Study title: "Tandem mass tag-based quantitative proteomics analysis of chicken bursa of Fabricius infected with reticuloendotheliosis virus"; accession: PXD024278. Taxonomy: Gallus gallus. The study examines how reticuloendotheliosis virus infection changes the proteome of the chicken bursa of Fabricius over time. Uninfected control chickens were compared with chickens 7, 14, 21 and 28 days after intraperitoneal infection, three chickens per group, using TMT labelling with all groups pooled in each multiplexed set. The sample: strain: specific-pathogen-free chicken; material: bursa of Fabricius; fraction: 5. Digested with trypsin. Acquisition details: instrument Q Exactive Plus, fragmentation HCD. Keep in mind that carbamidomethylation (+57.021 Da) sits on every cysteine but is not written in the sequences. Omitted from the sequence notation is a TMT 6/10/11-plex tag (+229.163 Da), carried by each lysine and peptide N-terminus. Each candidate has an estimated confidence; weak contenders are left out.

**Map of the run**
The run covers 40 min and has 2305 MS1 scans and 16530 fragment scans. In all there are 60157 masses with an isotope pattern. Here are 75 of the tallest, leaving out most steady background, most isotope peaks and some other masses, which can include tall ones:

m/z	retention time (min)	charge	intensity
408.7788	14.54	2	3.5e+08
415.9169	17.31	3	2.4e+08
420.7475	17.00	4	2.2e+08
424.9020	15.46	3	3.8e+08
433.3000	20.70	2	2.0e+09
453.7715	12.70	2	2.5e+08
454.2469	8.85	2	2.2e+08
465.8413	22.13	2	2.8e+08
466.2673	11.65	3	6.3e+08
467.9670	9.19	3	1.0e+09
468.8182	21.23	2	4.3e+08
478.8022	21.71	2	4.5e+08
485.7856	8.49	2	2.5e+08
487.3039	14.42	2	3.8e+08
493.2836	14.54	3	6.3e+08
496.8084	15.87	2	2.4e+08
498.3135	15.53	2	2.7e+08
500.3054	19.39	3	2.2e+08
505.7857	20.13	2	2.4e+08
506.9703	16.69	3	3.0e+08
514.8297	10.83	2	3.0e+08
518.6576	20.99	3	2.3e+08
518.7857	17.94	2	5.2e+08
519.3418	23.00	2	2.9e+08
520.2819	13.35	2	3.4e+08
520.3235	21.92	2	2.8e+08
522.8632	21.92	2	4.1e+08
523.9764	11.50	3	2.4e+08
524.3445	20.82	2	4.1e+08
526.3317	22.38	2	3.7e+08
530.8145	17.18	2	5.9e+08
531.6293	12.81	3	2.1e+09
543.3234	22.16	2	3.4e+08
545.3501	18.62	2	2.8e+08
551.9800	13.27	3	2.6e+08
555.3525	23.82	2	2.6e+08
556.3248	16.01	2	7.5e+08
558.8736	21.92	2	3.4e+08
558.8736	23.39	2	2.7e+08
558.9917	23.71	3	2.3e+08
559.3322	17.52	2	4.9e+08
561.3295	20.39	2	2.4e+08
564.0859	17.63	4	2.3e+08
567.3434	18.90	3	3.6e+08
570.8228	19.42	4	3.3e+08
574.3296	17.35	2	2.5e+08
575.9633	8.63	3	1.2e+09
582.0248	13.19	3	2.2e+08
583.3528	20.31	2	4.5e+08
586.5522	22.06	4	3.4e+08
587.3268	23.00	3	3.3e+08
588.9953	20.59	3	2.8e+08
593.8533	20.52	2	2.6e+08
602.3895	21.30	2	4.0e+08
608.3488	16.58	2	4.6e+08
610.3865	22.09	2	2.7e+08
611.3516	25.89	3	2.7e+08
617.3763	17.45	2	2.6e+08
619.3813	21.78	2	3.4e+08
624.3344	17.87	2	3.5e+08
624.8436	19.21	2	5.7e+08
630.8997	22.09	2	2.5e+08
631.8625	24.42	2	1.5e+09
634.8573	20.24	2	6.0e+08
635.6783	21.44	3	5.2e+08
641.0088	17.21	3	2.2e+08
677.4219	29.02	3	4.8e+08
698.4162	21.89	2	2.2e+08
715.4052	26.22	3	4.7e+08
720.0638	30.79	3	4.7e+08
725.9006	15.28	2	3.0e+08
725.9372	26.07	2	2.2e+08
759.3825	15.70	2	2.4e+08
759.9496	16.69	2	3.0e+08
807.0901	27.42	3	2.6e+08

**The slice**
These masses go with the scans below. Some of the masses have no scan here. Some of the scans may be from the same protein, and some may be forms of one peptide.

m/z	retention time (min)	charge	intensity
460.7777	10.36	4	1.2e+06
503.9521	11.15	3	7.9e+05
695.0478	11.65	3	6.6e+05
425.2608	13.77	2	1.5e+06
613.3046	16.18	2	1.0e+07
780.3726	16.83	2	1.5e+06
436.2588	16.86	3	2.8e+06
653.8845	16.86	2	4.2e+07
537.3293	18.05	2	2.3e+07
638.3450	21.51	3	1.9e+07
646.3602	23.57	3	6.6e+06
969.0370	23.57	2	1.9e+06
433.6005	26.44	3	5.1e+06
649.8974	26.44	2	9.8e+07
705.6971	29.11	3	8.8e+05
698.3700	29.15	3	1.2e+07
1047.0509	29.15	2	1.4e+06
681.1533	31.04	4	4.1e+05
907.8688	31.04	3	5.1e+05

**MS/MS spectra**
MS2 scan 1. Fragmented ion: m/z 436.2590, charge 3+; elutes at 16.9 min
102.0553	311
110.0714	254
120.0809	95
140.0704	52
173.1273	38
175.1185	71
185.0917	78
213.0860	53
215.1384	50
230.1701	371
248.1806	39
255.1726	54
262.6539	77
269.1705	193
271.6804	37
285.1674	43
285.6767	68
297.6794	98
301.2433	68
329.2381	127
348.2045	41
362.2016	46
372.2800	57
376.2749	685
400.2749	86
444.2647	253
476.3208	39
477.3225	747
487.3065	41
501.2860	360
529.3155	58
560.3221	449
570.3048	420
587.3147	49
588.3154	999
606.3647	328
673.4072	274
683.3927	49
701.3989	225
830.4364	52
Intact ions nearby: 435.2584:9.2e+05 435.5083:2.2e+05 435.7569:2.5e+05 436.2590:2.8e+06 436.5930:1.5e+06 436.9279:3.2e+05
Top candidate: VN[Deamidated]GSLETK
Conf.: firm
Could also be: none close
From: Non-selective voltage-gated ion channel VDAC2 (VDAC2, A0A8V0ZV58)
Annotated peaks: 376.27 y1+ | 477.32 y2+ | 606.36 y3+ | 329.24 b1+ | 444.26 b2+ | 501.29 b3+ | 588.32 b4+ | 701.40 b5+ | 830.44 b6+ | 570.30 b4-H2O+ | 683.39 b5-H2O+ | 301.24 a1+ | 560.32 a4+ | 673.41 a5+ | 102.06 Imm-E | 230.17 intact tag

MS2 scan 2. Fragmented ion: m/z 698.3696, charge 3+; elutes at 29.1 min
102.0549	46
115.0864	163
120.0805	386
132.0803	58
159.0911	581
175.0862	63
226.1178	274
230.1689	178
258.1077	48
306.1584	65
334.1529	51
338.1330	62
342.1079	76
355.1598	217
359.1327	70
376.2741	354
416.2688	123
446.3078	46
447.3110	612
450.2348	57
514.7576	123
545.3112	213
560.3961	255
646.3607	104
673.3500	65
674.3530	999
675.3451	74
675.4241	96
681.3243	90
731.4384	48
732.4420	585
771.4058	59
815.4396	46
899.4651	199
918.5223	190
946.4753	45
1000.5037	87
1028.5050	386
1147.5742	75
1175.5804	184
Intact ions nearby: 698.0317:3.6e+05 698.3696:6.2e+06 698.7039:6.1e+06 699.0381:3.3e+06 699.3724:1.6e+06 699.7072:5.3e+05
Top candidate: SVEEPQEFWGDIAK
Conf.: firm
Could also be: none close
From: Propionate--CoA ligase (ACSS2, A0A8V0ZV64)
Annotated peaks: 376.27 y1+ | 447.31 y2+ | 560.40 y3+ | 675.42 y4+ | 732.44 y5+ | 918.52 y6+ | 416.27 b2+ | 545.31 b3+ | 674.35 b4+ | 771.41 b5+ | 899.47 b6+ | 1028.51 b7+ | 1175.58 b8+ | 646.36 a4+ | 1147.57 a8+ | 226.12 int. PQ | 258.11 int. QE | 306.16 int. FW-CO | 334.15 int. FW | 355.16 int. EPQ | 359.13 int. WGD | 102.05 Imm-E | 120.08 Imm-F | 159.09 Imm-W | 230.17 intact tag

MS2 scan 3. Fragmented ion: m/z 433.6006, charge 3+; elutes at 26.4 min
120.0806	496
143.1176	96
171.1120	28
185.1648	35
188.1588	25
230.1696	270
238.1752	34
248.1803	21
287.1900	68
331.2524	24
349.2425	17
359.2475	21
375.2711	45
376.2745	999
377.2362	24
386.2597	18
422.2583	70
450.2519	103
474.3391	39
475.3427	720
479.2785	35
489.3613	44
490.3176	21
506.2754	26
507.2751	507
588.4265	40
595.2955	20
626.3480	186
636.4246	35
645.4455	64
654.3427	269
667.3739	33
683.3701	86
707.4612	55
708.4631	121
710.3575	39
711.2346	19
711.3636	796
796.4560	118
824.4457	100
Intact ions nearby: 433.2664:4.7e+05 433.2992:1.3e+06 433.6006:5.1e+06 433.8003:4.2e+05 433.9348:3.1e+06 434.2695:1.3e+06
Top candidate: GYGFGLVK
Conf.: firm
Could also be: none close
From: Non-selective voltage-gated ion channel VDAC2 (VDAC2, A0A8V0ZV58)
Annotated peaks: 376.27 y1+ | 475.34 y2+ | 238.18 y2++ | 588.43 y3+ | 645.45 y4+ | 287.19 b1+ | 450.25 b2+ | 507.28 b3+ | 654.34 b4+ | 711.36 b5+ | 824.45 b6+ | 359.25 y1-NH3+ | 422.26 a2+ | 479.28 a3+ | 626.35 a4+ | 683.37 a5+ | 796.46 a6+ | 143.12 int. GL-CO | 171.11 int. GL | 120.08 Imm-F | 230.17 intact tag

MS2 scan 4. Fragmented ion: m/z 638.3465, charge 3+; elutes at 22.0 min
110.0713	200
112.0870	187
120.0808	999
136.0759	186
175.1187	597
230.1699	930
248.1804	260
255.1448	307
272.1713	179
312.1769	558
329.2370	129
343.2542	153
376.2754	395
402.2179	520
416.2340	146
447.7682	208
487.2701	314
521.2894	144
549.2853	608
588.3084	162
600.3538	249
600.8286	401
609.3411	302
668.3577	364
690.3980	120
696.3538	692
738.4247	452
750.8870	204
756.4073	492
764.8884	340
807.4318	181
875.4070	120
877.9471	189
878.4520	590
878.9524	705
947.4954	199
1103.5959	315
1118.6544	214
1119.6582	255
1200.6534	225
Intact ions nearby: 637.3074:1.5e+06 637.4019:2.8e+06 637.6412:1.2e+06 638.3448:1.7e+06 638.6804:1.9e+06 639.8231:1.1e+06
Top candidate: GDFFPPERPQQLPR
Conf.: firm
Could also be: none close
From: a variant or close relative of Heterogeneous nuclear ribonucleoprotein M (HNRNPM, A0A8V1AIA0)
Annotated peaks: 175.12 y1+ | 272.17 y2+ | 738.42 y6+ | 447.77 y7++ | 609.34 y10++ | 756.41 y12++ | 402.22 b2+ | 549.29 b3+ | 696.35 b4+ | 588.31 b8++ | 764.89 b11++ | 255.14 y2-NH3+ | 1103.60 y9-NH3+ | 1200.65 y10-NH3+ | 600.83 y10-NH3++ | 521.29 a3+ | 668.36 a4+ | 112.09 Imm-R-NH3 | 120.08 Imm-F | 230.17 intact tag

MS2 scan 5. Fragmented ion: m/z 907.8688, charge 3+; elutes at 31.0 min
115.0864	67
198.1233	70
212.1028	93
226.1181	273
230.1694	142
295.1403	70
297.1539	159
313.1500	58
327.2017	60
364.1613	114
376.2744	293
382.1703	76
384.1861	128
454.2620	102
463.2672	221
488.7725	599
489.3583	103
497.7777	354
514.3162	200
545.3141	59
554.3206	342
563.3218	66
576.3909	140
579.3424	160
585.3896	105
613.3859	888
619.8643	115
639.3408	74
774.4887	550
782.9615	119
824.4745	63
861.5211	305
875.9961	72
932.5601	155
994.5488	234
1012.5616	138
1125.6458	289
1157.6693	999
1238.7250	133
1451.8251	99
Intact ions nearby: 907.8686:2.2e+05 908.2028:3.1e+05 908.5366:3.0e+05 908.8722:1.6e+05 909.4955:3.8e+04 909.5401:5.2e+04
Top candidate: VANVPNTSLIVNIPQASPTSIK
Conf.: firm
Could also be: none close
From: GATA zinc finger domain containing 2A (GATAD2A, A0A1D5PFQ6)
Annotated peaks: 376.27 y1+ | 489.36 y2+ | 576.39 y3+ | 774.49 y5+ | 861.52 y6+ | 932.56 y7+ | 1157.67 y9+ | 579.34 y9++ | 514.32 b3+ | 613.39 b4+ | 824.47 b6+ | 1012.56 b8+ | 1125.65 b9+ | 1238.73 b10+ | 1451.83 b12+ | 994.55 b8-H2O+ | 585.39 a4+ | 198.12 int. PQ-CO | 212.10 int. PN | 226.12 int. PQ | 295.14 int. PNT-H2O | 297.15 int. PQA | 313.15 int. PNT | 327.20 int. IVN | 384.19 int. PQAS | 230.17 intact tag

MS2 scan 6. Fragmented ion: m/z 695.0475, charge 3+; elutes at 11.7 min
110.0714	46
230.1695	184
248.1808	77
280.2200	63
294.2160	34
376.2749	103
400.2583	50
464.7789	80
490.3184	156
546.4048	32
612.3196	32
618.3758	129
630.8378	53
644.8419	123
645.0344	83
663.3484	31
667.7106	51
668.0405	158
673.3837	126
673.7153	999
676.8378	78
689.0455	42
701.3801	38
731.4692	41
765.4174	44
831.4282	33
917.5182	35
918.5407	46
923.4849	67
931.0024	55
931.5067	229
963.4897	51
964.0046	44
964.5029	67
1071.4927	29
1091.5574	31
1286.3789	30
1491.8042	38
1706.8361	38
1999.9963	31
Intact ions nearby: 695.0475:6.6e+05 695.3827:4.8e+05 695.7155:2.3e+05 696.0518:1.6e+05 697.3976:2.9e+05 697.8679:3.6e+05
Top candidate: KM[Oxidation]EESSGELQNK
Conf.: firm
Could also be: none close
From: Protein phosphatase 4 regulatory subunit 1 like (pseudo (PPP4R1L, E1BTJ9)
Annotated peaks: 376.27 y1+ | 490.32 y2+ | 618.38 y3+ | 731.47 y4+ | 917.52 y6+ | 294.22 b1++ | 612.32 b7++ | 676.84 b8++ | 673.72 parent-CH4SO+++ | 689.05 parent-H2O+++ | 230.17 intact tag

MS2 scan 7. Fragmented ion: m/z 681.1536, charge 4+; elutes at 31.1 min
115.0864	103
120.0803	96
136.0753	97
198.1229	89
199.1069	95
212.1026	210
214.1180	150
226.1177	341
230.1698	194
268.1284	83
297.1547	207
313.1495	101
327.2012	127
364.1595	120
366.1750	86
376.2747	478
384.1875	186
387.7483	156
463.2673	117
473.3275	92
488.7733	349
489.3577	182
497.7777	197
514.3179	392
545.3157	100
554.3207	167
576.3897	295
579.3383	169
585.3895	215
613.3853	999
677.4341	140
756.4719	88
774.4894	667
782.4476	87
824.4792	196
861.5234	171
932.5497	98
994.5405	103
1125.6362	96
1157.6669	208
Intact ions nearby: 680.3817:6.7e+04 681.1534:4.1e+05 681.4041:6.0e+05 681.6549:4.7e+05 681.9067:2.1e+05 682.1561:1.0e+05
The same neutral mass as scan 5, in a different charge state and at about the same time. Recurring here: that scan's y1+, y2+, y3+, y5+, y6+, y7+, y9+ and y9++.
Top candidate: VANVPNTSLIVNIPQASPTSIK
Conf.: firm
Could also be: none close
From: GATA zinc finger domain containing 2A (GATAD2A, A0A1D5PFQ6)
Annotated peaks: 376.27 y1+ | 489.36 y2+ | 576.39 y3+ | 677.43 y4+ | 774.49 y5+ | 387.75 y5++ | 861.52 y6+ | 932.55 y7+ | 1157.67 y9+ | 579.34 y9++ | 514.32 b3+ | 613.39 b4+ | 824.48 b6+ | 1125.64 b9+ | 756.47 y5-H2O+ | 994.54 b8-H2O+ | 585.39 a4+ | 198.12 int. PQ-CO | 199.11 int. PT | 212.10 int. PN | 214.12 int. NV | 226.12 int. PQ | 297.15 int. PQA | 313.15 int. PNT | 327.20 int. IVN | 384.19 int. PQAS | 230.17 intact tag

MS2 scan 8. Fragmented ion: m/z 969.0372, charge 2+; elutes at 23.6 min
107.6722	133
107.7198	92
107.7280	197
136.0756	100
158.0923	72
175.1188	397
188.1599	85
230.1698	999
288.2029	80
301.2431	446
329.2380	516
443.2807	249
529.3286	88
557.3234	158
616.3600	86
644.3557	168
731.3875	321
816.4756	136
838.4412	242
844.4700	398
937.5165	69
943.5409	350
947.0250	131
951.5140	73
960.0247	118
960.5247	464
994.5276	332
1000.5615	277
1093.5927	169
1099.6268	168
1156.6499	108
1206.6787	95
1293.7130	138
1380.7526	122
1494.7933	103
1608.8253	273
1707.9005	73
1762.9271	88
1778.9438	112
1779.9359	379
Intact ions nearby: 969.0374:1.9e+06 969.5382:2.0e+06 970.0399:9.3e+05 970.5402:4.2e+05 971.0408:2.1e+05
Top candidate: VNNSSLVGVGYTQTLR
Conf.: firm
Could also be: none close
From: Non-selective voltage-gated ion channel VDAC2 (VDAC2, A0A8V0ZV58)
Annotated peaks: 175.12 y1+ | 288.20 y2+ | 838.44 y7+ | 937.52 y8+ | 994.53 y9+ | 1093.59 y10+ | 1206.68 y11+ | 1293.71 y12+ | 1380.75 y13+ | 1494.79 y14+ | 1608.83 y15+ | 329.24 b1+ | 443.28 b2+ | 557.32 b3+ | 644.36 b4+ | 731.39 b5+ | 844.47 b6+ | 943.54 b7+ | 1000.56 b8+ | 1099.63 b9+ | 1156.65 b10+ | 158.09 y1-NH3+ | 301.24 a1+ | 529.33 a3+ | 616.36 a4+ | 816.48 a6+ | 960.02 parent-H2O++ | 960.52 parent-NH3++ | 136.08 Imm-Y | 230.17 intact tag

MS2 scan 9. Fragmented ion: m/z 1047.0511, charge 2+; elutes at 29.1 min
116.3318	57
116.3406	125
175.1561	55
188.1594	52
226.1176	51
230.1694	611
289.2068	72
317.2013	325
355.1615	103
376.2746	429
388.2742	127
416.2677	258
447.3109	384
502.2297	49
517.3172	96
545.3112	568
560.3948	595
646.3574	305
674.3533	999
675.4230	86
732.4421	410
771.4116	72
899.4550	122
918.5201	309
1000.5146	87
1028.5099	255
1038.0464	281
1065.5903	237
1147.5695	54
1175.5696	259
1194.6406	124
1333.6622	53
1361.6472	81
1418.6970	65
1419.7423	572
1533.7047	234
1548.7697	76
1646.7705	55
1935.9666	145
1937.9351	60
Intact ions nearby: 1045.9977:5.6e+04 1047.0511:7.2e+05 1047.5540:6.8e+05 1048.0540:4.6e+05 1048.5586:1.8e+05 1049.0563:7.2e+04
The same neutral mass as scan 2, at another charge and at about the same time. Shared peaks include scan 2's b7+, b8+, y1+, y2+, y3+, y4+, y5+ and y6+.
Top candidate: SVEEPQEFWGDIAK
Conf.: firm
Could also be: none close
From: Propionate--CoA ligase (ACSS2, A0A8V0ZV64)
Annotated peaks: 376.27 y1+ | 447.31 y2+ | 560.39 y3+ | 675.42 y4+ | 732.44 y5+ | 918.52 y6+ | 1065.59 y7+ | 1194.64 y8+ | 1419.74 y10+ | 1548.77 y11+ | 317.20 b1+ | 416.27 b2+ | 545.31 b3+ | 674.35 b4+ | 771.41 b5+ | 899.46 b6+ | 1028.51 b7+ | 1175.57 b8+ | 1361.65 b9+ | 1418.70 b10+ | 1533.70 b11+ | 1646.77 b12+ | 289.21 a1+ | 388.27 a2+ | 517.32 a3+ | 646.36 a4+ | 1000.51 a7+ | 1333.66 a9+ | 1038.05 parent-H2O++ | 226.12 int. PQ | 355.16 int. EPQ | 502.23 int. PQEF | 230.17 intact tag

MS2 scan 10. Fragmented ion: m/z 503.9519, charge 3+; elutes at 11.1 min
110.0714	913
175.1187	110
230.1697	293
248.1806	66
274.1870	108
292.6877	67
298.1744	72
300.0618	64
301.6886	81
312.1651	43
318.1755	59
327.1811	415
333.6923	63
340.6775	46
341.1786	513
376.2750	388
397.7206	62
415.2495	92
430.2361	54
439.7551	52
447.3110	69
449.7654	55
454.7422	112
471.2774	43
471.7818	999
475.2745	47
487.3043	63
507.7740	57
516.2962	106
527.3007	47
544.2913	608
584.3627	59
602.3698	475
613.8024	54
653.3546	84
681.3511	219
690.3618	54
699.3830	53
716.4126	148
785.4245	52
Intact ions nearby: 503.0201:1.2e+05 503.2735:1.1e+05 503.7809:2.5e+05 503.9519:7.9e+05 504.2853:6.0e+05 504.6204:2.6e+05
Top candidate: ANEHLNPEK
Conf.: firm
Could also be: none close
From: Probable JmjC domain-containing histone demethylation protein 2C (JMJD1C, A0A8V0Y632)
Annotated peaks: 376.28 y1+ | 602.37 y3+ | 301.69 y3++ | 716.41 y4+ | 415.25 b2+ | 544.29 b3+ | 681.35 b4+ | 341.18 b4++ | 397.72 b5++ | 454.74 b6++ | 487.30 y2-H2O+ | 584.36 y3-H2O+ | 699.38 y4-NH3+ | 516.30 a3+ | 653.35 a4+ | 110.07 Imm-H | 230.17 intact tag

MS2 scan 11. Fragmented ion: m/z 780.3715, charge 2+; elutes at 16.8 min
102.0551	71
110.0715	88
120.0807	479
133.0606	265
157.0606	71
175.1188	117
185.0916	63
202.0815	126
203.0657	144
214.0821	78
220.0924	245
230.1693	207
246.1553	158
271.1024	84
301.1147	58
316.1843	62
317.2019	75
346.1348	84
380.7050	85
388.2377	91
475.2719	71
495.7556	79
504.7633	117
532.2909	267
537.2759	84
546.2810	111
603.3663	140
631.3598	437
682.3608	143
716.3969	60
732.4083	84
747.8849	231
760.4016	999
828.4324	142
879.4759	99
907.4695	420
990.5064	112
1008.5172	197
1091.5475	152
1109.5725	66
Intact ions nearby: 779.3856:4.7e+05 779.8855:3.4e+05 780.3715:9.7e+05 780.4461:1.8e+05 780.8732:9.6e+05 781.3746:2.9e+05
Top candidate: SASGVEFTTSGSSN
Conf.: firm
Could also be: none close
From: Non-selective voltage-gated ion channel VDAC2 (VDAC2, A0A8V0ZV58)
Annotated peaks: 133.06 y1+ | 220.09 y2+ | 317.20 b1+ | 388.24 b2+ | 475.27 b3+ | 532.29 b4+ | 631.36 b5+ | 760.40 b6+ | 907.47 b7+ | 1008.52 b8+ | 1109.57 b9+ | 202.08 y2-H2O+ | 203.07 y2-NH3+ | 346.13 y4-H2O+ | 990.51 b8-H2O+ | 1091.55 b9-H2O+ | 603.37 a5+ | 732.41 a6+ | 879.48 a7+ | 102.06 Imm-E | 120.08 Imm-F | 230.17 intact tag

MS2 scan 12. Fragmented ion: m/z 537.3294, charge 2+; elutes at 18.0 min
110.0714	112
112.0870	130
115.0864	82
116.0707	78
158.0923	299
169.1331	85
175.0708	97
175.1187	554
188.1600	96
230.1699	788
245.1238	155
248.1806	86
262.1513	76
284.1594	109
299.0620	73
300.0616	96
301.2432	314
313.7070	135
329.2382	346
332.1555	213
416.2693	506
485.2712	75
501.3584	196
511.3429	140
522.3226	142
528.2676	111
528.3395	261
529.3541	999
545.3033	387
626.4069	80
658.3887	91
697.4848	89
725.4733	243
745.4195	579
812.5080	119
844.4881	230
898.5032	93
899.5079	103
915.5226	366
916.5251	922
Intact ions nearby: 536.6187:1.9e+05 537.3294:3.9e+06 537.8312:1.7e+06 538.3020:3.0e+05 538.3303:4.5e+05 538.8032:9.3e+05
Top candidate: VSIPVSSR
Conf.: firm
Could also be: none close
From: GATA zinc finger domain containing 2A (GATAD2A, A0A1D5PFQ6)
Annotated peaks: 175.12 y1+ | 262.15 y2+ | 545.30 y5+ | 658.39 y6+ | 745.42 y7+ | 329.24 b1+ | 416.27 b2+ | 529.35 b3+ | 626.41 b4+ | 725.47 b5+ | 812.51 b6+ | 158.09 y1-NH3+ | 245.12 y2-NH3+ | 332.16 y3-NH3+ | 511.34 b3-H2O+ | 301.24 a1+ | 501.36 a3+ | 697.48 a5+ | 175.07 int. SS | 284.16 int. PVS | 112.09 Imm-R-NH3 | 230.17 intact tag

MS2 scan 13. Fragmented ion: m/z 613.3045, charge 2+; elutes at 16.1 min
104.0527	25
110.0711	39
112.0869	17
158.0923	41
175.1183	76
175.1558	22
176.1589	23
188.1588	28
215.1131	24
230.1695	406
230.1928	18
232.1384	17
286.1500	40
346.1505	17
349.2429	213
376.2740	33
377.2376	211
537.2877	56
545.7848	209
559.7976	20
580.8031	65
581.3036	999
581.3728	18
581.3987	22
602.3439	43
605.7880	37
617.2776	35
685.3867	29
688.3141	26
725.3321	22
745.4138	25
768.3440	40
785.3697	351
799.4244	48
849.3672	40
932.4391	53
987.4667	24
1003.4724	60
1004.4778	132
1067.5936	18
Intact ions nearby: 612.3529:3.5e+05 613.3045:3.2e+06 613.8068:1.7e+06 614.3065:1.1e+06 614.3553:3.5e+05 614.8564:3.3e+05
Top candidate: FPAGM[Oxidation]NMGR
Conf.: good
Could also be: FPAGMNM[Oxidation]GR, speculative
The doubt is over which residue is modified.
From: Heterogeneous nuclear ribonucleoprotein M (HNRNPM, A0A8V1AIA0)
Annotated peaks, assuming the first: 175.12 y1+ | 232.14 y2+ | 849.37 y8+ | 377.24 b1+ | 602.34 b4+ | 158.09 y1-NH3+ | 215.11 y2-NH3+ | 346.15 y3-NH3+ | 617.28 y6-CH4SO+ | 688.31 y7-CH4SO+ | 785.37 y8-CH4SO+ | 685.39 b5-CH4SO+ | 799.42 b6-CH4SO+ | 349.24 a1+ | 581.30 parent-CH4SO++ | 104.05 Imm-M | 112.09 Imm-R-NH3 | 230.17 intact tag

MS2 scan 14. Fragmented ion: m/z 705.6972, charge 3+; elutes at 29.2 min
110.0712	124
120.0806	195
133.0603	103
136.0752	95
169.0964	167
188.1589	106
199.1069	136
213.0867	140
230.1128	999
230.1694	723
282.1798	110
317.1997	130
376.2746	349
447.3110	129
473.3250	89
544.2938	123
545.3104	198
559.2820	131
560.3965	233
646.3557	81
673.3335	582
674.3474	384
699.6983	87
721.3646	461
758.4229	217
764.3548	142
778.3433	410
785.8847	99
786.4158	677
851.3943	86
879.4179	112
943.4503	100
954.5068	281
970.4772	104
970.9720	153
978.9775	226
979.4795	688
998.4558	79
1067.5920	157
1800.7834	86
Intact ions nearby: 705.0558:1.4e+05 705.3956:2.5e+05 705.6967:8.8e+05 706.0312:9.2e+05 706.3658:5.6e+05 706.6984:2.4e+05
Top candidate: SVEEPQEFWGDIAK with a sodium ion in place of a proton (+21.982 Da) (unlocalised)
Conf.: tentative
Could also be: none close
From: Propionate--CoA ligase (ACSS2, A0A8V0ZV64), if the peptide is right
Annotated peaks: 376.27 y1+ | 447.31 y2+ | 560.40 y3+ | 721.36 y10++ | 785.88 y11++ | 317.20 b1+ | 545.31 b3+ | 674.35 b4+ | 646.36 a4+ | 120.08 Imm-F | 230.17 intact tag

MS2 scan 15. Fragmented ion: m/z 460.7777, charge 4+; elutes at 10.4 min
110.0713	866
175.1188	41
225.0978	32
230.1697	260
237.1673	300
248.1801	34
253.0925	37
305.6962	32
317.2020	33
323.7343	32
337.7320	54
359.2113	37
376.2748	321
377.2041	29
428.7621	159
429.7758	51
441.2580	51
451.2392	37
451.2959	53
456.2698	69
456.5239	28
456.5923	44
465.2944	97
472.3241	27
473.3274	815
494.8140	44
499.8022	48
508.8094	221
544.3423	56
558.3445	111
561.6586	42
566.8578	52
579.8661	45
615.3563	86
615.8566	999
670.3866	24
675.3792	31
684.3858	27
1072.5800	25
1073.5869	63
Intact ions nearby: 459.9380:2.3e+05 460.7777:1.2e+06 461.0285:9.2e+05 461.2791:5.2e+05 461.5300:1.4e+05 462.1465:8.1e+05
Top candidate: SKPSASVDHPK
Conf.: firm
Could also be: none close
From: Probable JmjC domain-containing histone demethylation protein 2C (JMJD1C, A0A8V0Y632)
Annotated peaks: 376.27 y1+ | 473.33 y2+ | 237.17 y2++ | 305.70 y3++ | 317.20 b1+ | 337.73 b2++ | 429.78 b4++ | 465.29 b5++ | 508.81 b6++ | 558.34 b7++ | 615.86 b8++ | 684.39 b9++ | 456.59 b9+++ | 499.80 b6-H2O++ | 675.38 b9-H2O++ | 456.52 parent-NH3++++ | 225.10 int. DH-CO | 253.09 int. DH | 110.07 Imm-H | 230.17 intact tag

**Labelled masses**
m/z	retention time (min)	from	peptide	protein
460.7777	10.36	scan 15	SKPSASVDHPK	JMJD1C
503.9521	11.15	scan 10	ANEHLNPEK	JMJD1C
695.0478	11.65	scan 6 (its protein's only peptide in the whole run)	KM[Oxidation]EESSGELQNK	PPP4R1L (rests on one peptide)
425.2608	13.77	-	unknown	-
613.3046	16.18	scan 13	FPAGM[Oxidation]NMGR (site uncertain)	HNRNPM
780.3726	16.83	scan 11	SASGVEFTTSGSSN	VDAC2
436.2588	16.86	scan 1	VN[Deamidated]GSLETK	VDAC2
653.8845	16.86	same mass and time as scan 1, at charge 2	VN[Deamidated]GSLETK	VDAC2
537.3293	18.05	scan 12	VSIPVSSR	GATAD2A
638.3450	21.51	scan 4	GDFFPPERPQQLPR	a variant or close relative of HNRNPM
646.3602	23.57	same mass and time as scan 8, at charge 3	VNNSSLVGVGYTQTLR	VDAC2
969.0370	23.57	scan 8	VNNSSLVGVGYTQTLR	VDAC2
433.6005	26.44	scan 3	GYGFGLVK	VDAC2
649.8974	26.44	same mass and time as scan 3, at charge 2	GYGFGLVK	VDAC2
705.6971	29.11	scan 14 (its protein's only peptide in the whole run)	SVEEPQEFWGDIAK plus a sodium ion in place of a proton (+21.982 Da), site not determined (only a guess)	ACSS2, if the peptide is right (rests on one peptide)
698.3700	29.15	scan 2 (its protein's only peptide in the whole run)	SVEEPQEFWGDIAK	ACSS2 (rests on one peptide)
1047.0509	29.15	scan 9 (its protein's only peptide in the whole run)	SVEEPQEFWGDIAK	ACSS2 (rests on one peptide)
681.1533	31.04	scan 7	VANVPNTSLIVNIPQASPTSIK	GATAD2A
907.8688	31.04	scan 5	VANVPNTSLIVNIPQASPTSIK	GATAD2A

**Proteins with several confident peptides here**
- Scans 1, 3, 8 and 11: 4 peptides of Non-selective voltage-gated ion channel VDAC2 (VDAC2, A0A8V0ZV58). These scans cover residues 54-61, 68-81, 87-94 and 270-285 of its 316 residues.
- Scans 4 and 13: 2 peptides of Heterogeneous nuclear ribonucleoprotein M (HNRNPM, A0A8V1AIA0) or of its close relatives.
- Scans 5, 7 and 12: 2 peptides of GATA zinc finger domain containing 2A (GATAD2A, A0A1D5PFQ6). These scans cover residues 291-312 and 401-408 of its 599 residues.
- Scans 10 and 15: 2 peptides of Probable JmjC domain-containing histone demethylation protein 2C (JMJD1C, A0A8V0Y632). These scans cover residues 575-583 and 618-628 of its 2510 residues.